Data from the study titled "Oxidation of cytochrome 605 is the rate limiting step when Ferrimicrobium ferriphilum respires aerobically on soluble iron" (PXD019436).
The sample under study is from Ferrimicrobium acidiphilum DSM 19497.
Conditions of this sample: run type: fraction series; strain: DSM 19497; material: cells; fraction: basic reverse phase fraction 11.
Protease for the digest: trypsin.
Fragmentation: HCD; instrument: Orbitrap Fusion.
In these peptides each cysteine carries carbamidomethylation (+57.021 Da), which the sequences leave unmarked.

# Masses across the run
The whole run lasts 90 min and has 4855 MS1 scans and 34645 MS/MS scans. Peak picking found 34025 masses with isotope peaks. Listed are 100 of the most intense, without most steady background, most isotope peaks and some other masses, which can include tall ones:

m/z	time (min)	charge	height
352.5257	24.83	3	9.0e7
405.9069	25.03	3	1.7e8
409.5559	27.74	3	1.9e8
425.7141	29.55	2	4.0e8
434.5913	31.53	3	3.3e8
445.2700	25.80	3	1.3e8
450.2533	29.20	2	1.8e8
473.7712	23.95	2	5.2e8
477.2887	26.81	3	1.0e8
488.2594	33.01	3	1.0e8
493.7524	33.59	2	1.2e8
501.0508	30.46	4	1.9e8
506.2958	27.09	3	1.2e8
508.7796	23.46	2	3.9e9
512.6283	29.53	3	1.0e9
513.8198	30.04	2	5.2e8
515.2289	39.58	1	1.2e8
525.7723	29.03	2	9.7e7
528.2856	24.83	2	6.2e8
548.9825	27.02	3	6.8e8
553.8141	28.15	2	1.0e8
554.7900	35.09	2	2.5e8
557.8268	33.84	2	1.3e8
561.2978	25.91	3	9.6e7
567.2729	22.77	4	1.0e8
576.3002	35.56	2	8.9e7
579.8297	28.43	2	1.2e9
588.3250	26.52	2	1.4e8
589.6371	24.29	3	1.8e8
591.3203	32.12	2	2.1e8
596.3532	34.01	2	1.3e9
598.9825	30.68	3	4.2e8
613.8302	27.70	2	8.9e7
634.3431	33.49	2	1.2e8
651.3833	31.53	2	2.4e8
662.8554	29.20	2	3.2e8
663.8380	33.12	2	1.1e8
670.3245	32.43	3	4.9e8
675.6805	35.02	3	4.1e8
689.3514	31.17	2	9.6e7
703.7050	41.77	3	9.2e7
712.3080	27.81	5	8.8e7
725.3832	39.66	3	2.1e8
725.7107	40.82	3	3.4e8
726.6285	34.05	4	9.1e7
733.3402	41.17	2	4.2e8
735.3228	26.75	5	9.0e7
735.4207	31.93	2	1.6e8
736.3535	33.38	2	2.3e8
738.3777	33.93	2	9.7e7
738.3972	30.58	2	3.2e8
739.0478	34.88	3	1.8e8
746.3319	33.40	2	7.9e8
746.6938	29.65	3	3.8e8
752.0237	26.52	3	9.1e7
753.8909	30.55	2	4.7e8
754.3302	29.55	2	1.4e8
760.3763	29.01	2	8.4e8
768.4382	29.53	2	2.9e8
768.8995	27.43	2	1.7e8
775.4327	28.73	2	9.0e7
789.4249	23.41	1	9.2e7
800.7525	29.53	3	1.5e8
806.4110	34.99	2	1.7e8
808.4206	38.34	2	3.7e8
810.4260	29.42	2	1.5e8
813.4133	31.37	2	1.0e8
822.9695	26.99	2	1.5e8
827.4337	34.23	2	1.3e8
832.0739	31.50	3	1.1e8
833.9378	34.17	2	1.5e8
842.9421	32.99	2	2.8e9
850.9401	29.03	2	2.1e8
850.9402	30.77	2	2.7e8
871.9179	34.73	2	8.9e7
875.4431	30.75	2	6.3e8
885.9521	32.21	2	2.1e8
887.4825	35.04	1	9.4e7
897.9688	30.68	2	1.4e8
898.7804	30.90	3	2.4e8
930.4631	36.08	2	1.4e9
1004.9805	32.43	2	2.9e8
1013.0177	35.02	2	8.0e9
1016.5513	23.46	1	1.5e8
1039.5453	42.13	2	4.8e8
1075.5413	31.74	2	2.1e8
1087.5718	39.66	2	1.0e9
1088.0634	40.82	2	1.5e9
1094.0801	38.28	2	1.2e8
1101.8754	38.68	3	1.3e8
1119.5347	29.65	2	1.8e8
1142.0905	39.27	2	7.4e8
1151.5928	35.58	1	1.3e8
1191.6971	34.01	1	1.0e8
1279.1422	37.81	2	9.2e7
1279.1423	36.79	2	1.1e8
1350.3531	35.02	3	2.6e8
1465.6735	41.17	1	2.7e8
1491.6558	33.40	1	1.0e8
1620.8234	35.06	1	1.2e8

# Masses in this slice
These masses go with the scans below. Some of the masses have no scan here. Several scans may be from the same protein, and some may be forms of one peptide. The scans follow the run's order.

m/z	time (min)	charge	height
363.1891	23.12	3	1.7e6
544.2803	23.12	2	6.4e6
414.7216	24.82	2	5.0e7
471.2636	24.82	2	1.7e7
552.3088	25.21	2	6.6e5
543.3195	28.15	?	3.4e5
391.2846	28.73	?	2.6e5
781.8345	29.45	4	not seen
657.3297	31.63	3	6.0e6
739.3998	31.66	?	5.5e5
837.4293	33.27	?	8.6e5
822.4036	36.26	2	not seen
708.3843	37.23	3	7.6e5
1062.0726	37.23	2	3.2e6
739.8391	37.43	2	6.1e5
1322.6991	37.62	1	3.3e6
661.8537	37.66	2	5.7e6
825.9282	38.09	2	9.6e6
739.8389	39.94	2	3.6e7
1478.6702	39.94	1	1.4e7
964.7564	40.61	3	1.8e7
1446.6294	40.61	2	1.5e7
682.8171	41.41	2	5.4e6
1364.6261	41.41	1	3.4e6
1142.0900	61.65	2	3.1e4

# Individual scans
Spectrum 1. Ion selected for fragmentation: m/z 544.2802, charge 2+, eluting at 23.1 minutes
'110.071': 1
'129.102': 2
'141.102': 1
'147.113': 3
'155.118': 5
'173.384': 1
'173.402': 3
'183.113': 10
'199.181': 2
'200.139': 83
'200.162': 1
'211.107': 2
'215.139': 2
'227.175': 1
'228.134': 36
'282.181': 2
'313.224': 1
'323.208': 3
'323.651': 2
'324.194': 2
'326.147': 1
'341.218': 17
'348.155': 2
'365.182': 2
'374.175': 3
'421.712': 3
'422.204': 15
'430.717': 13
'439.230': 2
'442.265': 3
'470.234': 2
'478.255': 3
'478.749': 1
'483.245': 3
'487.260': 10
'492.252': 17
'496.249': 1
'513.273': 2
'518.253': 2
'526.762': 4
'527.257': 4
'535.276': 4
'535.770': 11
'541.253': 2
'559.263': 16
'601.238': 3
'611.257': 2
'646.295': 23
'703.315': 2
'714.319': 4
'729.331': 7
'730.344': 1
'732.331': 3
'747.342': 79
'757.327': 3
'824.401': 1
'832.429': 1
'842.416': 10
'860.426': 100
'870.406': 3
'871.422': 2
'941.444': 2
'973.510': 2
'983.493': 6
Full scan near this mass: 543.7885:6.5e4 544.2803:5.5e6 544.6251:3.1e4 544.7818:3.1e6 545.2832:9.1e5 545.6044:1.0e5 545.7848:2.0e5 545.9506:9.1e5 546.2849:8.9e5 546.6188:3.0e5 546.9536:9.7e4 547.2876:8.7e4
Peptide matches:
#1 NLLTSHGW[Dioxidation]K - 90%
Protein: Bacterial extracellular solute-binding protein (FEAC_09250, A0A0D8FVB3)
Fragment matches:
860.426 → y7
200.139 → a2
747.342 → y6
228.134 → b2
646.295 → y5
341.218 → b3
559.263 → y4
422.204 → y3
430.717 → y7²⁺
535.770 → precursor-NH3²⁺
842.416 → y7-H2O
487.260 → y8²⁺
729.331 → y6-H2O
535.276 → precursor-H2O²⁺
374.175 → y6²⁺
421.712 → y7-H2O²⁺
478.255 → y8-H2O²⁺
147.113 → y1
442.265 → b4
323.208 → b3-H2O
973.510 → y8
199.181 → int LL-CO
941.444 → b8
348.155 → y2-NH3
324.194 → b3-NH3
215.139 → int LT
439.230 → int LTSH
323.651 → y5²⁺
541.253 → y4-H2O
365.182 → y2
211.107 → b2-NH3
129.102 → y1-H2O
326.147 → int TSH
478.749 → y8-NH3²⁺
110.071 → immonium H
313.224 → a3
227.175 → int LL

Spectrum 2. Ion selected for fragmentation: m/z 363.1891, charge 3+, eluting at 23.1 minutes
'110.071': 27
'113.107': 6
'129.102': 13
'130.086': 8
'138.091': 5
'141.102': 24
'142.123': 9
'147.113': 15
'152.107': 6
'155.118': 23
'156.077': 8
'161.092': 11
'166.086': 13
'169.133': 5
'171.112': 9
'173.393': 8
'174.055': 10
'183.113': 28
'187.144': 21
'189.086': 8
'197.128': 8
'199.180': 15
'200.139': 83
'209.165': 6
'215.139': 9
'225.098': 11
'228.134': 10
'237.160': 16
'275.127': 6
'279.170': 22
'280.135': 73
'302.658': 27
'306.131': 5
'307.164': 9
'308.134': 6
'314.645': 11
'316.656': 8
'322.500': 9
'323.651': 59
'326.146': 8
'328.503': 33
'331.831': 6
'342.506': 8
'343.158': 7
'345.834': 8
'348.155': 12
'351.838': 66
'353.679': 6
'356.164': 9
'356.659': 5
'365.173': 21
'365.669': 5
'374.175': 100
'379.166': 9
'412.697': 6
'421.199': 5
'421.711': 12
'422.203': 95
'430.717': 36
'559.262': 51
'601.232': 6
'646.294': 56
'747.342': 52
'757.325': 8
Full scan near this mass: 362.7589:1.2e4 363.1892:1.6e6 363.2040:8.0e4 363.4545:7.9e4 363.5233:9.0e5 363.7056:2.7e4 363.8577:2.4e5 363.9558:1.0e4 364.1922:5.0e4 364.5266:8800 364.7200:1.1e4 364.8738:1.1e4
The same neutral mass as scan 1, at another charge and at about the same time. Shared peaks include scan 1's y1, y3, y4, y5, y5²⁺, y6, y6²⁺ and y7²⁺.
Peptide matches:
#1 NLLTSHGW[Dioxidation]K - 90%
Protein: Bacterial extracellular solute-binding protein (FEAC_09250, A0A0D8FVB3)
Fragment matches:
374.175 → y6²⁺
422.203 → y3
200.139 → a2
280.135 → y4²⁺
323.651 → y5²⁺
646.294 → y5
747.342 → y6
559.262 → y4
430.717 → y7²⁺
110.071 → immonium H
187.144 → int LT-CO
365.173 → y6-H2O²⁺
147.113 → y1
129.102 → y1-H2O
348.155 → y2-NH3
421.711 → y7-H2O²⁺
225.098 → int SH
161.092 → int TS-CO
314.645 → y5-H2O²⁺
228.134 → b2
215.139 → int LT
326.146 → int TSH
197.128 → int LT-H2O
130.086 → y1-NH3
189.086 → int TS
308.134 → int TSH-H2O
353.679 → b7-NH3²⁺

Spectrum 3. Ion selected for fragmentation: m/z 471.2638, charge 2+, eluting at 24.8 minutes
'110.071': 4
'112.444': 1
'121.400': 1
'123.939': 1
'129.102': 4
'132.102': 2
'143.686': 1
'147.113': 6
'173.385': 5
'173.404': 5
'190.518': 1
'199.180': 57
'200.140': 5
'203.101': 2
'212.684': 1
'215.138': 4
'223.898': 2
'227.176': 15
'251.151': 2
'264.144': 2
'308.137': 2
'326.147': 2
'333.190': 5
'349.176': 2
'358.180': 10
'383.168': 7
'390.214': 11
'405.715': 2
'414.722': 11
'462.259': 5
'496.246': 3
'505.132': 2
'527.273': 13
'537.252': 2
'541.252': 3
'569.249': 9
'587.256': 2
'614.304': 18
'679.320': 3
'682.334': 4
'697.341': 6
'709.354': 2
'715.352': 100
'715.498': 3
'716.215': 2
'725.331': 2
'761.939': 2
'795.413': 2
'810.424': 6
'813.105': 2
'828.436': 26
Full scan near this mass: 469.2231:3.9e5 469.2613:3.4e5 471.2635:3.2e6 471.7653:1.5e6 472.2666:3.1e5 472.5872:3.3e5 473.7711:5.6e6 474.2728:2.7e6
Peptide matches:
#1 LLTSHGWK - 99%
Protein: Bacterial extracellular solute-binding protein (FEAC_09250, A0A0D8FVB3)
Fragment matches:
715.352 → y6
199.180 → a2
828.436 → y7
614.304 → y5
227.176 → b2
527.273 → y4
390.214 → y3
414.722 → y7²⁺
358.180 → y6²⁺
383.168 → int TSHG
697.341 → y6-H2O
810.424 → y7-H2O
147.113 → y1
462.259 → precursor-H2O²⁺
333.190 → y2
129.102 → y1-H2O
110.071 → immonium H
215.138 → int LT
405.715 → y7-H2O²⁺
349.176 → y6-H2O²⁺
795.413 → b7
326.147 → int TSH
308.137 → int TSH-H2O

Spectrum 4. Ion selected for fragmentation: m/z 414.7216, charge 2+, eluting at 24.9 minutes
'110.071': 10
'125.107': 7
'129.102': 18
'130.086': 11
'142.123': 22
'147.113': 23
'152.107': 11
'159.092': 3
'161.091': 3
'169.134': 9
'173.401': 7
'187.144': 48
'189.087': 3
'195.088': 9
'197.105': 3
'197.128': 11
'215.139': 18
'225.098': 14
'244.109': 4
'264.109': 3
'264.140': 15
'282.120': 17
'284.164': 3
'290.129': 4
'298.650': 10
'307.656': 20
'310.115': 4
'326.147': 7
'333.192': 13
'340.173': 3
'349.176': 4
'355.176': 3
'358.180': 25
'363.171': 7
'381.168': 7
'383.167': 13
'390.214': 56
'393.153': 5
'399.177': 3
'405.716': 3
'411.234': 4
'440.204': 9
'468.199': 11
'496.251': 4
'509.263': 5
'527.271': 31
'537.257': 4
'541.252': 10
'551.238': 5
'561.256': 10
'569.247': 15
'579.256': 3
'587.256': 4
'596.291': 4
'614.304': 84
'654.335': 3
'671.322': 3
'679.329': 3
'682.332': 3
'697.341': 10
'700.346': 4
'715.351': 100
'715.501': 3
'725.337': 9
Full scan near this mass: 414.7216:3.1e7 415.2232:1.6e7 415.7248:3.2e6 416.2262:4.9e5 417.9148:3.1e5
Against scan 3, this peptide measures about 113.08 Da lighter. The two peak together, so the shorter may have broken off the longer in the ion source. Recurring here: scan 3's y1, y2, y3, y4, y5, y6 and y6²⁺. Shifted by that mass: that scan's b7 to 682.332 (b6 here).
Peptide matches:
#1 LTSHGWK - 99%
Protein: Bacterial extracellular solute-binding protein (FEAC_09250, A0A0D8FVB3)
Fragment matches:
715.351 → y6
614.304 → y5
390.214 → y3
187.144 → a2
527.271 → y4
358.180 → y6²⁺
147.113 → y1
307.656 → y5²⁺
215.139 → b2
129.102 → y1-H2O
282.120 → int SHG
264.140 → y4²⁺
225.098 → int SH
383.167 → int TSHG
333.192 → y2
468.199 → int SHGW
130.086 → y1-NH3
197.128 → b2-H2O
697.341 → y6-H2O
110.071 → immonium H
298.650 → y5-H2O²⁺
195.088 → int HG
381.168 → int HGW
326.147 → int TSH
509.263 → y4-H2O
496.251 → b5
596.291 → y5-H2O
244.109 → int GW
349.176 → y6-H2O²⁺
654.335 → a6
405.716 → precursor-H2O²⁺
189.087 → int TS
264.109 → int SHG-H2O
161.091 → int TS-CO
159.092 → immonium W
197.105 → int SH-CO
682.332 → b6
284.164 → b3-H2O

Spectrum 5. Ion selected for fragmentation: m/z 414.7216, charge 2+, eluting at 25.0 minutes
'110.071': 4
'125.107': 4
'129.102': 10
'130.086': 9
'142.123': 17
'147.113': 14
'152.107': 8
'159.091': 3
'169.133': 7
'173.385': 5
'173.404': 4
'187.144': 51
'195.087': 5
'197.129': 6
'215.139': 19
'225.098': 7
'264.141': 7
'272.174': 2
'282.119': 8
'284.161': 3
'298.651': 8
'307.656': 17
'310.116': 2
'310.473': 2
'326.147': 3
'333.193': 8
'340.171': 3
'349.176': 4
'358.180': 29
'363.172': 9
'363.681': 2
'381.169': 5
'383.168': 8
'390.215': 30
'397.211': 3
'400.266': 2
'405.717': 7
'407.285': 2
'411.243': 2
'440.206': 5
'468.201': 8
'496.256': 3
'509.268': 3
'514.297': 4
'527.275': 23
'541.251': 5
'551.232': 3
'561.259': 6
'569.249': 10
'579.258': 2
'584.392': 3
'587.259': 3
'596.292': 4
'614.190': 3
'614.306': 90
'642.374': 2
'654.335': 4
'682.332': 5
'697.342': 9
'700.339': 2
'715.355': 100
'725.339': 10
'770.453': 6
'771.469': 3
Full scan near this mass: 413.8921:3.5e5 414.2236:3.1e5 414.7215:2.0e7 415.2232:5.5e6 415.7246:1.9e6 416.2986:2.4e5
Same precursor as scan 4 and at about the same time. Shared peaks include scan 4's y2, y3, y4, y4²⁺, y5, y5²⁺, y6 and y6²⁺.
Peptide matches:
#1 LTSHGWK - 99%
Protein: Bacterial extracellular solute-binding protein (FEAC_09250, A0A0D8FVB3)
Fragment matches:
715.355 → y6
614.306 → y5
187.144 → a2
390.215 → y3
358.180 → y6²⁺
527.275 → y4
215.139 → b2
307.656 → y5²⁺
147.113 → y1
129.102 → y1-H2O
697.342 → y6-H2O
130.086 → y1-NH3
383.168 → int TSHG
468.201 → int SHGW
282.119 → int SHG
298.651 → y5-H2O²⁺
333.193 → y2
264.141 → y4²⁺
225.098 → int SH
405.717 → precursor-H2O²⁺
197.129 → b2-H2O
682.332 → b6
381.169 → int HGW
195.087 → int HG
110.071 → immonium H
349.176 → y6-H2O²⁺
596.292 → y5-H2O
654.335 → a6
284.161 → b3-H2O
326.147 → int TSH
496.256 → b5
159.091 → immonium W

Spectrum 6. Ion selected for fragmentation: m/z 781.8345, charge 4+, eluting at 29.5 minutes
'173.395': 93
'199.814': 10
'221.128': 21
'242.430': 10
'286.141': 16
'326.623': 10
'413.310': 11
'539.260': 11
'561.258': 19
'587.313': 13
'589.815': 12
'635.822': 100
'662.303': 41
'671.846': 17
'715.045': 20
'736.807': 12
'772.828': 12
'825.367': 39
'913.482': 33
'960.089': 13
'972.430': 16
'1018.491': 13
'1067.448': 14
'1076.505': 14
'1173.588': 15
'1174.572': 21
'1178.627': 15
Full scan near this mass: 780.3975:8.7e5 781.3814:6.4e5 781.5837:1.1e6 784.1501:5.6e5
Peptide matches: no peptide assigned

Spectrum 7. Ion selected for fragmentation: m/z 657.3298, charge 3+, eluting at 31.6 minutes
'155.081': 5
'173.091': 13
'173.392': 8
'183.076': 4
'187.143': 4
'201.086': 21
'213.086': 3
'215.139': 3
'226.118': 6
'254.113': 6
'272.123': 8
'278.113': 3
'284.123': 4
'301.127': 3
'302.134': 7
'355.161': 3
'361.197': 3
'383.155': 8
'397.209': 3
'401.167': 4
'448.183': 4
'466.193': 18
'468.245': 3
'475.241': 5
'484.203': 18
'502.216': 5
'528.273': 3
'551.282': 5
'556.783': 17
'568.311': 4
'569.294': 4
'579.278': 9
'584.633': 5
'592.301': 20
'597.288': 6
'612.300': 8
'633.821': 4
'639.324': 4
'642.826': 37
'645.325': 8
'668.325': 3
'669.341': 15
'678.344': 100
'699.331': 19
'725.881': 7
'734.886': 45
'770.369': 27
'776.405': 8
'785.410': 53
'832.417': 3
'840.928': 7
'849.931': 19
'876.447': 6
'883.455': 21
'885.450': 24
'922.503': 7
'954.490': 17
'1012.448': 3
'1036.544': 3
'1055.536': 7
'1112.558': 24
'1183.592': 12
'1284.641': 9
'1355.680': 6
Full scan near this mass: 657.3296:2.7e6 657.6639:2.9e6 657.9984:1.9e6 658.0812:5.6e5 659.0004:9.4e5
Peptide matches:
#1 EAAETIATAGTALASHNWR - 99%
Protein: Dimethyl sulfoxide reductase DmsA (dmsA, A0A0D8FXE4)
Fragment matches:
678.344 → y13²⁺
785.410 → y15²⁺
734.886 → y14²⁺
642.826 → y12²⁺
770.369 → y6
885.450 → y17²⁺
1112.558 → y10
201.086 → b2
883.455 → y7
592.301 → y11²⁺
699.331 → y5
849.931 → y16²⁺
484.203 → b5-H2O
954.490 → y8
556.783 → y10²⁺
669.341 → y13-H2O²⁺
173.091 → a2
1183.592 → y11
1284.641 → y12
776.405 → y15-H2O²⁺
383.155 → b4-H2O
272.123 → b3
612.300 → y4
302.134 → int AET
840.928 → y16-H2O²⁺
725.881 → y14-H2O²⁺
1055.536 → y9
597.288 → b6-H2O
254.113 → b3-H2O
876.447 → y17-H2O²⁺
1355.680 → y13
475.241 → y3
502.216 → b5
284.123 → int AET-H2O
183.076 → b2-H2O
187.143 → int TI-CO
401.167 → b4
633.821 → y12-H2O²⁺
528.273 → y9²⁺
301.127 → int NW
668.325 → b7-H2O
215.139 → int TI
361.197 → y2

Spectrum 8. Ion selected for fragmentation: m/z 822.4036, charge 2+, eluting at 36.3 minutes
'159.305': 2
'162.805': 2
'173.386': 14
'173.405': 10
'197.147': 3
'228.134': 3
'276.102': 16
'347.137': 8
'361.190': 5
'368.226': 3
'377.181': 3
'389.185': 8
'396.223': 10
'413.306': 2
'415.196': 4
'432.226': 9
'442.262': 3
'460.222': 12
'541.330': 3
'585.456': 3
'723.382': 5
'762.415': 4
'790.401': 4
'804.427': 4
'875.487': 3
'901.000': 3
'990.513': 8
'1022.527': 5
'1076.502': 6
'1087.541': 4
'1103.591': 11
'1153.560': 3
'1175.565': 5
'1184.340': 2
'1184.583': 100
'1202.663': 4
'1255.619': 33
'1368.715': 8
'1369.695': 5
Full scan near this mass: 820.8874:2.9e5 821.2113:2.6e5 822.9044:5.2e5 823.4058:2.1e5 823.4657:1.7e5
Peptide matches:
#1 AGM[Oxidation]IAPDETTFSFLK - 90%
Protein: 3-isopropylmalate dehydratase large subunit (leuC, A0A0D8FWY7)
Fragment matches:
1184.583 → y10
1255.619 → y11
276.102 → b3
460.222 → b5
396.223 → b5-CH4SO
432.226 → a5
1368.715 → y12
389.185 → b4
361.190 → a4
790.401 → precursor-CH4SO²⁺
Probably co-isolated: ITVQVLDITDSQAIK (2+), giving y8 875.487, y9 990.513, y10 1103.591, y11 1202.663

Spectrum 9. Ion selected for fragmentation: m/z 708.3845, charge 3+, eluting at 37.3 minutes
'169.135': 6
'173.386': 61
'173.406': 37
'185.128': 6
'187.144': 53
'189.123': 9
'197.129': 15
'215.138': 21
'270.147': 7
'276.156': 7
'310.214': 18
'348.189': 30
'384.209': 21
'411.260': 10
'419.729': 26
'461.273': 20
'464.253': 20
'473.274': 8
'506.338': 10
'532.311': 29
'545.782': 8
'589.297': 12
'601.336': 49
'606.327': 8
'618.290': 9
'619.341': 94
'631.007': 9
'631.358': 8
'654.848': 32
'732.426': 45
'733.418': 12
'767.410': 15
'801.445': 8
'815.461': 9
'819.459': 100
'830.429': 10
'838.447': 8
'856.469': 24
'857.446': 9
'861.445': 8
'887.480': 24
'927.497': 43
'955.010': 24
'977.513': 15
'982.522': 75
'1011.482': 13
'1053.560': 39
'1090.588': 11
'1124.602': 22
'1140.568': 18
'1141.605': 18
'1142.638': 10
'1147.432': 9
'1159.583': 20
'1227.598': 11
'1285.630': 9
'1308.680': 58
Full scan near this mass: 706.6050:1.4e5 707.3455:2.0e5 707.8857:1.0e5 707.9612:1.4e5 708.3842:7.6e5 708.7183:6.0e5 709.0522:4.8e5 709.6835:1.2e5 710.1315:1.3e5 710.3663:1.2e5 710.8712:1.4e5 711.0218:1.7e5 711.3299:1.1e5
Peptide matches:
#1 TLPVIYQPSAAYSISAISNK - 99%
Protein: Bacterial extracellular solute-binding protein (FEAC_09250, A0A0D8FVB3)
Fragment matches:
819.459 → y8
619.341 → y6
982.522 → y9
1308.680 → y13
187.144 → a2
601.336 → y6-H2O
732.426 → y7
1053.560 → y10
654.848 → y13²⁺
348.189 → y3
532.311 → y5
955.010 → y18²⁺
1124.602 → y11
215.138 → b2
461.273 → y4
310.214 → int LPV
197.129 → b2-H2O
411.260 → b4
506.338 → b5-H2O
815.461 → b7
473.274 → int PVIY
801.445 → y8-H2O
185.128 → int AI

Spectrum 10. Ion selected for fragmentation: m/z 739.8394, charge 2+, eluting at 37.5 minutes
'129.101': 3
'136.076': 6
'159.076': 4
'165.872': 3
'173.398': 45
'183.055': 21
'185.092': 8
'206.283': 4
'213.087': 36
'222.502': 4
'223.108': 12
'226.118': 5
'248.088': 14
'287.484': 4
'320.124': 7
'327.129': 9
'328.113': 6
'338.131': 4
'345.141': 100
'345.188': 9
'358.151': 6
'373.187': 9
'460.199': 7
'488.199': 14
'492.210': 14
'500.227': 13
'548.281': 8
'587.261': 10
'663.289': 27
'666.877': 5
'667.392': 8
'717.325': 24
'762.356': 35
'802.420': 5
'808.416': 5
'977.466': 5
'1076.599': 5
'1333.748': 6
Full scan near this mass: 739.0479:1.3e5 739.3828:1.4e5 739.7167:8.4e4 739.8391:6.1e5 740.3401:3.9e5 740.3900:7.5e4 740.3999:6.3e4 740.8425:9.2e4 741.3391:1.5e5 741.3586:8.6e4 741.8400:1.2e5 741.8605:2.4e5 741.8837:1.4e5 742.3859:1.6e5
Peptide matches:
#1 ANWGAYVPGAFPDN - 90%
Protein: Bacterial extracellular solute-binding protein (FEAC_09250, A0A0D8FVB3)
Fragment matches:
345.141 → y3
213.087 → int PD
762.356 → b7
663.289 → b6
717.325 → y7
492.210 → y4
248.088 → y2
500.227 → b5
327.129 → y3-H2O
373.187 → int PGAF
185.092 → int PD-CO
358.151 → int NWG
328.113 → y3-NH3
136.076 → immonium Y
226.118 → int PGA

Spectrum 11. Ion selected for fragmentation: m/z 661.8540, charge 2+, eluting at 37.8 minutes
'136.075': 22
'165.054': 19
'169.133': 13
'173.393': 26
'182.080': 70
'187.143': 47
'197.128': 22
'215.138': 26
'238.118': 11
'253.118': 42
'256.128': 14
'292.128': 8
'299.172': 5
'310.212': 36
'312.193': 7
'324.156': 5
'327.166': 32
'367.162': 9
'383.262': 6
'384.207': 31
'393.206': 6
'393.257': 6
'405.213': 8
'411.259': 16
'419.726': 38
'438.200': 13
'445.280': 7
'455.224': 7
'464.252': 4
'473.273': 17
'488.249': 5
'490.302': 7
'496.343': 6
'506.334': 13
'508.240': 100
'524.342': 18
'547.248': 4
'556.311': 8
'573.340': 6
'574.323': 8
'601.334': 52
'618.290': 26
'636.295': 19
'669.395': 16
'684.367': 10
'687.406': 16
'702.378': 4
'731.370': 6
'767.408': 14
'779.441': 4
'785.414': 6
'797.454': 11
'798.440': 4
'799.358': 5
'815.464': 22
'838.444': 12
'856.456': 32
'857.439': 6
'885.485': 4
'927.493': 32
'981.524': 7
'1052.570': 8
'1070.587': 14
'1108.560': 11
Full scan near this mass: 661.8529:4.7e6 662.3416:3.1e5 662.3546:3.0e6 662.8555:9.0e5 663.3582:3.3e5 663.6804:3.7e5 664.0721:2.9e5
Relative to scan 9, the neutral mass is about 800.44 Da lighter. Recurring here: scan 9's b2, b4 and b7. Shifted by that mass: that scan's y9 to 182.080 (y1 here), y10 to 253.118 (y2 here), y11 to 324.156 (y3 here), y13 to 508.240 (y5 here).
Peptide matches:
#1 TLPVIYQPSAAY - 99%
Protein: Bacterial extracellular solute-binding protein (FEAC_09250, A0A0D8FVB3)
Fragment matches:
508.240 → y5
182.080 → y1
601.334 → int PVIYQ
187.143 → a2
253.118 → y2
310.212 → int LPV
327.166 → int PSAA
618.290 → y6-H2O
215.138 → b2
136.075 → immonium Y
815.464 → b7
197.128 → b2-H2O
636.295 → y6
524.342 → b5
473.273 → int PVIY
669.395 → b6-H2O
411.259 → b4
687.406 → b6
256.128 → int PSA
1070.587 → b10
506.334 → b5-H2O
797.454 → b7-H2O
1108.560 → y10
238.118 → int PSA-H2O
292.128 → int YQ
1052.570 → b10-H2O
405.213 → int IYQ
312.193 → b3
383.262 → a4
324.156 → y3
799.358 → y7
798.440 → b7-NH3

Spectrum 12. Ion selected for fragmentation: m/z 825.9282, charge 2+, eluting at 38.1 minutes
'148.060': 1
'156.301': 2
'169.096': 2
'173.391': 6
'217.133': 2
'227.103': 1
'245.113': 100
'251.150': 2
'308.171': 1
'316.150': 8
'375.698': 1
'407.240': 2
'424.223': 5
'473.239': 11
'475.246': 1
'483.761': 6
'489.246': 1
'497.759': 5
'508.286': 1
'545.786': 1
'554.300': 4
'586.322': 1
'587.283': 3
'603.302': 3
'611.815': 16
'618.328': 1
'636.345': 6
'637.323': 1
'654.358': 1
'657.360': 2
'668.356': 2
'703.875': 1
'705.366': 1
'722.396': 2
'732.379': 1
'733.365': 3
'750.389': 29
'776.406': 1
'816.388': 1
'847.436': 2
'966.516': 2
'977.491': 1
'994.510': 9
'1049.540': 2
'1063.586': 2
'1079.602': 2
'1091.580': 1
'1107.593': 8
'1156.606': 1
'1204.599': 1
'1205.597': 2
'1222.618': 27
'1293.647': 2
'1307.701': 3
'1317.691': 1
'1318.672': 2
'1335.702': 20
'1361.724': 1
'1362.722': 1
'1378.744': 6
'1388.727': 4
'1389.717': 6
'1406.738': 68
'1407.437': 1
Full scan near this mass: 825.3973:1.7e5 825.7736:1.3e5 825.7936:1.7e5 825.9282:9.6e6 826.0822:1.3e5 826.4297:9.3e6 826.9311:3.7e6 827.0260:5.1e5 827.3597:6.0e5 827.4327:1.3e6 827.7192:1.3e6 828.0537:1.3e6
Peptide matches:
#1 LHGVTQNPFLDLAPE - 99%
Protein: Bacterial extracellular solute-binding protein (FEAC_09250, A0A0D8FVB3)
Fragment matches:
245.113 → y2
1406.738 → b13
750.389 → b7
1222.618 → b11
1335.702 → b12
611.815 → b11²⁺
473.239 → int PFLD
994.510 → b9
1107.593 → b10
316.150 → y3
1378.744 → a13
1389.717 → b13-NH3
636.345 → b6
497.759 → b9²⁺
424.223 → b8²⁺
554.300 → b10²⁺
1388.727 → b13-H2O
603.302 → b11-NH3²⁺
1307.701 → a12
733.365 → b7-NH3
407.240 → b4
668.356 → b12²⁺
657.360 → int PFLDLA
1079.602 → a10
1205.597 → b11-NH3
1318.672 → b12-NH3
251.150 → b2
847.436 → b8
966.516 → a9
722.396 → a7
169.096 → int AP
977.491 → b9-NH3
375.698 → b7²⁺
308.171 → b3
1317.691 → b12-H2O
227.103 → y2-H2O
586.322 → int PFLDL
732.379 → b7-H2O
703.875 → b13²⁺
545.786 → b10-NH3²⁺
508.286 → b5
1204.599 → b11-H2O
489.246 → b9-NH3²⁺
148.060 → y1

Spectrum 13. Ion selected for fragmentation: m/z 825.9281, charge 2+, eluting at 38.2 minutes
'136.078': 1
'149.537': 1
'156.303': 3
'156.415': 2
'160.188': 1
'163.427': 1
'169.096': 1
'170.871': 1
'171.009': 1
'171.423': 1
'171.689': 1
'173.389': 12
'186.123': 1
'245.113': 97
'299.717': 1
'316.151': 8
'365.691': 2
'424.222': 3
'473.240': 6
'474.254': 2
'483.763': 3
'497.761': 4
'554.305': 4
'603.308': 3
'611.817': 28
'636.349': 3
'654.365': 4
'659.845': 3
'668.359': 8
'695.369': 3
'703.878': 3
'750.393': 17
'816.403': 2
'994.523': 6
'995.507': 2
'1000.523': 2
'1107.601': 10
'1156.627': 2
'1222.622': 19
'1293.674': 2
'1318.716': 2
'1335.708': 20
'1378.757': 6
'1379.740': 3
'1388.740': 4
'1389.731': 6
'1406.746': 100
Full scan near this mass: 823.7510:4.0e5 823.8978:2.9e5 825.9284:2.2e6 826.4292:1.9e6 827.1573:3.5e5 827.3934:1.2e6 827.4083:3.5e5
Same precursor as scan 12 and at about the same time. The peaks in common include that scan's b11, b11²⁺, b12, b12²⁺, b13, b13²⁺, y2 and y3.
Peptide matches:
#1 LHGVTQNPFLDLAPE - 99%
Protein: Bacterial extracellular solute-binding protein (FEAC_09250, A0A0D8FVB3)
Fragment matches:
1406.746 → b13
245.113 → y2
611.817 → b11²⁺
1335.708 → b12
1222.622 → b11
750.393 → b7
1107.601 → b10
668.359 → b12²⁺
316.151 → y3
473.240 → int PFLD
994.523 → b9
1378.757 → a13
1389.731 → b13-NH3
554.305 → b10²⁺
497.761 → b9²⁺
1388.740 → b13-H2O
695.369 → b13-NH3²⁺
424.222 → b8²⁺
703.878 → b13²⁺
659.845 → b12-NH3²⁺
636.349 → b6
603.308 → b11-NH3²⁺
169.096 → int AP

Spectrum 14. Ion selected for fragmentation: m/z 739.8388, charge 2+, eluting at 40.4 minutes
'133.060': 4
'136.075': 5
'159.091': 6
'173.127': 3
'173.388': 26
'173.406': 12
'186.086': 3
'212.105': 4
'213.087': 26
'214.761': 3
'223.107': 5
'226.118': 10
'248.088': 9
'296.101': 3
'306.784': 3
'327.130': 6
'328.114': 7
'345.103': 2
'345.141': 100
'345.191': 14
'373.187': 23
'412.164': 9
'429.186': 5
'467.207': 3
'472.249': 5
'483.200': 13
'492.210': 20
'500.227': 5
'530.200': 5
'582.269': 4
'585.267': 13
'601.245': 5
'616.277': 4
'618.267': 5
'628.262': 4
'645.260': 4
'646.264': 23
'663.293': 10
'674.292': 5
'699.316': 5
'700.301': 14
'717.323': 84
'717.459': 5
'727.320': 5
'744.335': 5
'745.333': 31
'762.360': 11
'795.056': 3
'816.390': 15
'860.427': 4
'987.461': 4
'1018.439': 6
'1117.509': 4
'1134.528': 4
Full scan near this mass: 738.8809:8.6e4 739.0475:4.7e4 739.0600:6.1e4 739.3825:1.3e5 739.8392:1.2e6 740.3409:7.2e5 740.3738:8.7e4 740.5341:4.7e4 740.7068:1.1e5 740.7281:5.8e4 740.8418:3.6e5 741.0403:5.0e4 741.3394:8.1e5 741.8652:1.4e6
Same precursor as scan 10, but 3 min later. The peaks in common include that scan's b5, b6, b7, y2, y3, y4 and y7.
Peptide matches:
#1 ANWGAYVPGAFPDN - 98%
Protein: Bacterial extracellular solute-binding protein (FEAC_09250, A0A0D8FVB3)
Fragment matches:
345.141 → y3
717.323 → y7
745.333 → b7-NH3
213.087 → int PD
646.264 → b6-NH3
373.187 → int PGAF
492.210 → y4
816.390 → y8
700.301 → y7-NH3
585.267 → int PGAFPD
483.200 → b5-NH3
762.360 → b7
226.118 → int PGA
663.293 → b6
248.088 → y2
412.164 → b4-NH3
328.114 → y3-NH3
327.130 → y3-H2O
159.091 → immonium W
500.227 → b5
699.316 → y7-H2O
744.335 → b7-H2O
136.075 → immonium Y
429.186 → b4
133.060 → y1
1117.509 → b11-NH3
987.461 → b10
1134.528 → b11
186.086 → b2

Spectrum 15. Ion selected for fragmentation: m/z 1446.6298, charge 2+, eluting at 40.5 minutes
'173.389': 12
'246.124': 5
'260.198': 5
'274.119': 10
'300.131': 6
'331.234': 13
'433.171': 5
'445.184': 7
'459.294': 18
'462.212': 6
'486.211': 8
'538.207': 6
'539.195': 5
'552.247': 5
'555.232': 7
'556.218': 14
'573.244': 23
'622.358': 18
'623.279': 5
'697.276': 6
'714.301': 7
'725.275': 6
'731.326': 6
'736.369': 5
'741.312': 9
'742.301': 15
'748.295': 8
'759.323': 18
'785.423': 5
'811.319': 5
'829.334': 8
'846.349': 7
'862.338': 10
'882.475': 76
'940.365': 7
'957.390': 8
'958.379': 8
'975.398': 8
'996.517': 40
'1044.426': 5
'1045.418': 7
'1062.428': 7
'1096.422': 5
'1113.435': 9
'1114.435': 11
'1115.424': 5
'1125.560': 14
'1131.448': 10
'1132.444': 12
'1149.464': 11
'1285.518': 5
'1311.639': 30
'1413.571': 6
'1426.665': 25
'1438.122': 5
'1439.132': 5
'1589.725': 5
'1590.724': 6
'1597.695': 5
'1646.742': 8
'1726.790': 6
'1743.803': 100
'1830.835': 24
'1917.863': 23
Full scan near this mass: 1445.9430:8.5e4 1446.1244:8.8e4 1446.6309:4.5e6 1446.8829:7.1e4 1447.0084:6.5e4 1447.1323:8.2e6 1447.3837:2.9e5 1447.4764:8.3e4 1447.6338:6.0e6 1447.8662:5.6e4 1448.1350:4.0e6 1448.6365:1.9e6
Peptide matches:
#1 SWGNQWSESSPGYDWENPYYQALK - 99%
Protein: Uncharacterized protein (FEAC_09070, A0A0D8FVZ7)
Fragment matches:
1743.803 → y14
882.475 → y7
996.517 → y8
1311.639 → y10
1426.665 → y11
1830.835 → y15
1917.863 → y16
573.244 → b5
622.358 → y5
759.323 → b6
459.294 → y4
742.301 → b6-NH3
556.218 → b5-NH3
1125.560 → y9
331.234 → y3
1132.444 → b10-NH3
1149.464 → b10
1131.448 → b10-H2O
274.119 → b2
741.312 → b6-H2O
958.379 → b8-NH3
957.390 → b8-H2O
1646.742 → y13
975.398 → b8
829.334 → b7-NH3
748.295 → int PGYDWE
486.211 → int WGNQ
846.349 → b7
1062.428 → b9
445.184 → b4
555.232 → b5-H2O
731.326 → a6
300.131 → int GNQ
1590.724 → y12 iso1
1726.790 → y14-NH3
1044.426 → b9-H2O
246.124 → a2
785.423 → y6
260.198 → y2
736.369 → int PYYQAL
1285.518 → b12-H2O
1438.122 → precursor-NH3²⁺
433.171 → int PGYD
1589.725 → y12
552.247 → int PYYQ

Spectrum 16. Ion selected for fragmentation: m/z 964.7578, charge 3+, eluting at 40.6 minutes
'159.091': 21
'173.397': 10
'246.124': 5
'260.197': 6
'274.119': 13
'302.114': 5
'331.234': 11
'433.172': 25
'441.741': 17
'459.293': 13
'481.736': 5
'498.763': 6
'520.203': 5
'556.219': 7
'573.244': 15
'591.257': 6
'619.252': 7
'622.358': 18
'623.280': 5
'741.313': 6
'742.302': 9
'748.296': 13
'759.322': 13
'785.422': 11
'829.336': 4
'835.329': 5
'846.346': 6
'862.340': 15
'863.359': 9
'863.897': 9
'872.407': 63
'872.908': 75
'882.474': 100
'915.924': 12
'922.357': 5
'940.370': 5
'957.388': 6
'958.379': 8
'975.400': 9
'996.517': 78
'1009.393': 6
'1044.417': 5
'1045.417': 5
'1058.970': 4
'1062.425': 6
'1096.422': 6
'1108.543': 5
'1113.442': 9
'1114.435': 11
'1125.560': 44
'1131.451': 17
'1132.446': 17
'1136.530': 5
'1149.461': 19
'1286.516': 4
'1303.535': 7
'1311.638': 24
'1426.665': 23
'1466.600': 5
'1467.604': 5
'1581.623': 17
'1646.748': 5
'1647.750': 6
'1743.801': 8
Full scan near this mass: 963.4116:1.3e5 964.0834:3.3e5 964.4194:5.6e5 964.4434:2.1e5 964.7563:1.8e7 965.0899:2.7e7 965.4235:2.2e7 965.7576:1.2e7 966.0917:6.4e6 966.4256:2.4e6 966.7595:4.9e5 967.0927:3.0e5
The same neutral mass as scan 15, in a different charge state and at about the same time. Shared peaks include that scan's y6, y7, y8, y9, y10, y11, y13 and y14.
Peptide matches:
#1 SWGNQWSESSPGYDWENPYYQALK - 99%
Protein: Uncharacterized protein (FEAC_09070, A0A0D8FVZ7)
Fragment matches:
882.474 → y7
996.517 → y8
872.908 → y14²⁺ iso1
872.407 → y14²⁺
1125.560 → y9
433.172 → int PGYD
1311.638 → y10
1426.665 → y11
159.091 → immonium W
1149.461 → b10
622.358 → y5
1581.623 → b14
1132.446 → b10-H2O iso1
441.741 → y7²⁺
1131.451 → b10-H2O
573.244 → b5
748.296 → int PGYDWE
459.293 → y4
759.322 → b6
274.119 → b2
915.924 → y15²⁺
785.422 → y6
331.234 → y3
742.302 → b6-NH3
863.897 → y14-NH3²⁺
975.400 → b8
958.379 → b8-NH3
1743.801 → y14
1303.535 → b12
556.219 → b5-NH3
619.252 → int PGYDW
957.388 → b8-H2O
741.313 → b6-H2O
1062.425 → b9
498.763 → y8²⁺
260.197 → y2
1647.750 → y13 iso1
302.114 → int DW
1108.543 → y9-NH3
246.124 → a2
1045.417 → b9-H2O iso1
1646.748 → y13
1467.604 → b13 iso1
1044.417 → b9-H2O
623.280 → int PYYQA
1466.600 → b13
1286.516 → b12-NH3
1058.970 → y18-NH3²⁺

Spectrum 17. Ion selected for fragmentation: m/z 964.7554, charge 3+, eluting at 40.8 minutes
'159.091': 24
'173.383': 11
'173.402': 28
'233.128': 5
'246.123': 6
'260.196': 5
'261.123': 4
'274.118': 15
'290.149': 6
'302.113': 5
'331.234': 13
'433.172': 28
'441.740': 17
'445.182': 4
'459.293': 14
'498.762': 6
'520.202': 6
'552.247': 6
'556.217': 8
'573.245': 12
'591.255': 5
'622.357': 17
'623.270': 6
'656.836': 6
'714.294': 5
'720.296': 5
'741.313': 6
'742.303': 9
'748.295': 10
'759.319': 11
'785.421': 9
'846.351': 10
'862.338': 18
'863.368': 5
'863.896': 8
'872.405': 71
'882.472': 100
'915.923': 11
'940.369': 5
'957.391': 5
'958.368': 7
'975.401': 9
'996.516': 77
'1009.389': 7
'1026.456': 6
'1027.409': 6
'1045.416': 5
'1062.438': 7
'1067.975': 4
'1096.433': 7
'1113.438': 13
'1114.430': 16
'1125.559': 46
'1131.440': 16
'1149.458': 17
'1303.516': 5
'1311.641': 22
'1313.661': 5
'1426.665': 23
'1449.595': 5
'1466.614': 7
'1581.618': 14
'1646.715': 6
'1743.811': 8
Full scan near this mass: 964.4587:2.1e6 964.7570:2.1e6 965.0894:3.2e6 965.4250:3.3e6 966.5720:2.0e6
The same neutral mass as scan 15, in a different charge state and at about the same time. Recurring here: that scan's y5, y6, y7, y8, y9, y10, y11 and y14.
Peptide matches:
#1 SWGNQWSESSPGYDWENPYYQALK - 99%
Protein: Uncharacterized protein (FEAC_09070, A0A0D8FVZ7)
Fragment matches:
882.472 → y7
996.516 → y8
872.405 → y14²⁺
1125.559 → y9
433.172 → int PGYD
159.091 → immonium W
1426.665 → y11
1311.641 → y10
622.357 → y5
441.740 → y7²⁺
1149.458 → b10
1131.440 → b10-H2O
274.118 → b2
1581.618 → b14
459.293 → y4
331.234 → y3
573.245 → b5
759.319 → b6
915.923 → y15²⁺
748.295 → int PGYDWE
846.351 → b7
975.401 → b8
742.303 → b6-NH3
785.421 → y6
1743.811 → y14
863.896 → y14-NH3²⁺
556.217 → b5-NH3
1062.438 → b9
1466.614 → b13
958.368 → b8-NH3
498.762 → y8²⁺
552.247 → int PYYQ
246.123 → a2
741.313 → b6-H2O
1045.416 → b9-NH3
302.113 → int DW
233.128 → int PY-CO
1303.516 → b12
957.391 → b8-H2O
260.196 → y2
261.123 → int PY
445.182 → b4

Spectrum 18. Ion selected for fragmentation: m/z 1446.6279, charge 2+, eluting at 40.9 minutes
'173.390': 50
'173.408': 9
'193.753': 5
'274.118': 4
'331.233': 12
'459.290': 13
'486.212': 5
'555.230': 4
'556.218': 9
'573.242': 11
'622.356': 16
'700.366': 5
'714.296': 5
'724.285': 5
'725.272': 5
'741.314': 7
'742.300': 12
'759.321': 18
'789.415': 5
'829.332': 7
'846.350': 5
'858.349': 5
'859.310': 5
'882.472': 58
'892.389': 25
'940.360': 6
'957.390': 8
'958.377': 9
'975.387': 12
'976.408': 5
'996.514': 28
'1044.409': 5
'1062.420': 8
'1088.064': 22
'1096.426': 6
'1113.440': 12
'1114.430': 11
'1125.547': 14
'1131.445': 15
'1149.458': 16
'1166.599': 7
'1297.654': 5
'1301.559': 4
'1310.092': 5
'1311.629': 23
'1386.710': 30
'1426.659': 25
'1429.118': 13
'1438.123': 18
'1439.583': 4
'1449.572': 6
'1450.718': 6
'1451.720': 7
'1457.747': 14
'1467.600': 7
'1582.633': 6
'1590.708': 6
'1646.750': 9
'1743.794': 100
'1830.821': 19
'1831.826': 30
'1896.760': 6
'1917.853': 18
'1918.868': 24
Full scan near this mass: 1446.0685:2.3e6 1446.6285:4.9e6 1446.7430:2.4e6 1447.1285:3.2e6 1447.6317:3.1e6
The same neutral mass as scan 17, in a different charge state and at about the same time. Shared peaks include scan 17's y4, y5, y7, y8, y9, y10, y11 and y14.
Peptide matches:
#1 SWGNQWSESSPGYDWENPYYQALK - 99%
Protein: Uncharacterized protein (FEAC_09070, A0A0D8FVZ7)
Fragment matches:
1743.794 → y14
882.472 → y7
1831.826 → y15 iso1
996.514 → y8
1426.659 → y11
1918.868 → y16 iso1
1311.629 → y10
1830.821 → y15
759.321 → b6
1917.853 → y16
1438.123 → precursor-NH3²⁺
622.356 → y5
1149.458 → b10
1131.445 → b10-H2O
1125.547 → y9
459.290 → y4
331.233 → y3
742.300 → b6-NH3
975.387 → b8
573.242 → b5
958.377 → b8-NH3
1646.750 → y13
556.218 → b5-NH3
1062.420 → b9
957.390 → b8-H2O
829.332 → b7-NH3
741.314 → b6-H2O
1896.760 → b16
1449.572 → b13-NH3
1044.409 → b9-H2O
846.350 → b7
1310.092 → y22²⁺
274.118 → b2
555.230 → b5-H2O
1301.559 → y22-NH3²⁺

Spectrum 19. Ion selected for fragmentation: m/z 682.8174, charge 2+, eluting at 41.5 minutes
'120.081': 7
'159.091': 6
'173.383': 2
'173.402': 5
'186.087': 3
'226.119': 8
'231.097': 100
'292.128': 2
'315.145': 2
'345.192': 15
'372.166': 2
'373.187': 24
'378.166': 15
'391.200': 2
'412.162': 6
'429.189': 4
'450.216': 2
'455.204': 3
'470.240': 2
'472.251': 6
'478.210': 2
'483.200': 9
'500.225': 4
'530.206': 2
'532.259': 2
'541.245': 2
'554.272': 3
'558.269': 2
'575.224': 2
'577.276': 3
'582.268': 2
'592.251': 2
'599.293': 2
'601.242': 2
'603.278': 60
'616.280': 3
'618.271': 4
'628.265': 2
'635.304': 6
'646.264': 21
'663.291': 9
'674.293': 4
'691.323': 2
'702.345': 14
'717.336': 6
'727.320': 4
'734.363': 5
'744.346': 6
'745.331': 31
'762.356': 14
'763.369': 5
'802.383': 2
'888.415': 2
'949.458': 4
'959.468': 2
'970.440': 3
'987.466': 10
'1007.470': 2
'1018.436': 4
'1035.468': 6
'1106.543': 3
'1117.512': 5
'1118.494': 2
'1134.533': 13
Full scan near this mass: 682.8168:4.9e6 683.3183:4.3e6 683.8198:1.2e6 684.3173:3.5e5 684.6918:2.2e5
Against scan 14, this peptide measures about 114.04 Da lighter. The peaks in common include scan 14's b2, b4, b5, b6, b7, b10 and b11. Moved by the same mass: scan 14's y3 to 231.097 (y2 here), y4 to 378.166 (y3 here), y7 to 603.278 (y6 here), y8 to 702.345 (y7 here).
Peptide matches:
#1 ANWGAYVPGAFPD - 98%
Protein: Bacterial extracellular solute-binding protein (FEAC_09250, A0A0D8FVB3)
Fragment matches:
231.097 → y2
603.278 → y6
745.331 → b7-NH3
373.187 → int PGAF
646.264 → b6-NH3
378.166 → y3
762.356 → b7
702.345 → y7
1134.533 → b11
987.466 → b10
663.291 → b6
483.200 → b5-NH3
226.119 → int PGA
120.081 → immonium F
744.346 → b7-H2O
159.091 → immonium W
412.162 → b4-NH3
1117.512 → b11-NH3
734.363 → a7
429.189 → b4
500.225 → b5
1106.543 → a11
970.440 → b10-NH3
186.087 → b2
315.145 → int WGA
292.128 → int GAY
372.166 → b3
478.210 → int WGAY
470.240 → int PGAFP
391.200 → int GAYV
959.468 → a10

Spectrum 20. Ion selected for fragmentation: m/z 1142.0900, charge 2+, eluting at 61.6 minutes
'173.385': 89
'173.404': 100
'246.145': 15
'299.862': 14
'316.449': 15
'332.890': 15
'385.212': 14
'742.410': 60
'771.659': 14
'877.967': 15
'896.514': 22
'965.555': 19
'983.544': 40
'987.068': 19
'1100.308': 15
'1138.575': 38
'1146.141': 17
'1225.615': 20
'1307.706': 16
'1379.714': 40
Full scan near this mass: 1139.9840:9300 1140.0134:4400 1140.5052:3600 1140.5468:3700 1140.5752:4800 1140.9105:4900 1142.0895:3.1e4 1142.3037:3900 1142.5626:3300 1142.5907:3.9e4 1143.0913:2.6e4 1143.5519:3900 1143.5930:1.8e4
Peptide matches: unassigned

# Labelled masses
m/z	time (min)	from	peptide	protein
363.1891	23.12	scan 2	NLLTSHGW[Dioxidation]K	Bacterial extracellular solute-binding protein (A0A0D8FVB3)
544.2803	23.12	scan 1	NLLTSHGW[Dioxidation]K	Bacterial extracellular solute-binding protein (A0A0D8FVB3)
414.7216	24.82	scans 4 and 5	LTSHGWK	Bacterial extracellular solute-binding protein (A0A0D8FVB3)
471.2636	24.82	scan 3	LLTSHGWK	Bacterial extracellular solute-binding protein (A0A0D8FVB3)
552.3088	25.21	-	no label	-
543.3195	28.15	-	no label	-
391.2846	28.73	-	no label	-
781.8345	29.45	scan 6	no label	-
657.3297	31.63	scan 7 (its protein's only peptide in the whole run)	EAAETIATAGTALASHNWR	dmsA (rests on one peptide)
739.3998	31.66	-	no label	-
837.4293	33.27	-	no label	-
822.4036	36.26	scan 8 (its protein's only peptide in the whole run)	AGM[Oxidation]IAPDETTFSFLK	leuC (rests on one peptide)
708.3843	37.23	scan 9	TLPVIYQPSAAYSISAISNK	Bacterial extracellular solute-binding protein (A0A0D8FVB3)
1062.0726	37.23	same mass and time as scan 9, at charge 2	TLPVIYQPSAAYSISAISNK	Bacterial extracellular solute-binding protein (A0A0D8FVB3)
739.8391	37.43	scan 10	ANWGAYVPGAFPDN	Bacterial extracellular solute-binding protein (A0A0D8FVB3)
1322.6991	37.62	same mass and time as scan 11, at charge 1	TLPVIYQPSAAY	Bacterial extracellular solute-binding protein (A0A0D8FVB3)
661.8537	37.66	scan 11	TLPVIYQPSAAY	Bacterial extracellular solute-binding protein (A0A0D8FVB3)
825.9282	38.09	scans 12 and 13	LHGVTQNPFLDLAPE	Bacterial extracellular solute-binding protein (A0A0D8FVB3)
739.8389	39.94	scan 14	ANWGAYVPGAFPDN	Bacterial extracellular solute-binding protein (A0A0D8FVB3)
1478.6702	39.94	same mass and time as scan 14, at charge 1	ANWGAYVPGAFPDN	Bacterial extracellular solute-binding protein (A0A0D8FVB3)
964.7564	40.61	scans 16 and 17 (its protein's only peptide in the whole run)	SWGNQWSESSPGYDWENPYYQALK	Uncharacterized protein (A0A0D8FVZ7) (rests on one peptide)
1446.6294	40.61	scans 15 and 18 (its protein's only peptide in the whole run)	SWGNQWSESSPGYDWENPYYQALK	Uncharacterized protein (A0A0D8FVZ7) (rests on one peptide)
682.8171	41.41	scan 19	ANWGAYVPGAFPD	Bacterial extracellular solute-binding protein (A0A0D8FVB3)
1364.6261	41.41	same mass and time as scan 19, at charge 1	ANWGAYVPGAFPD	Bacterial extracellular solute-binding protein (A0A0D8FVB3)
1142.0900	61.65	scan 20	no label	-

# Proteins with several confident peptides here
- Scans 1, 2, 3, 4, 5, 9, 10, 11, 12, 13, 14 and 19: 8 peptides of Bacterial extracellular solute-binding protein (FEAC_09250, A0A0D8FVB3). These scans cover residues 144-157, 412-420 and 572-606 of its 612 residues.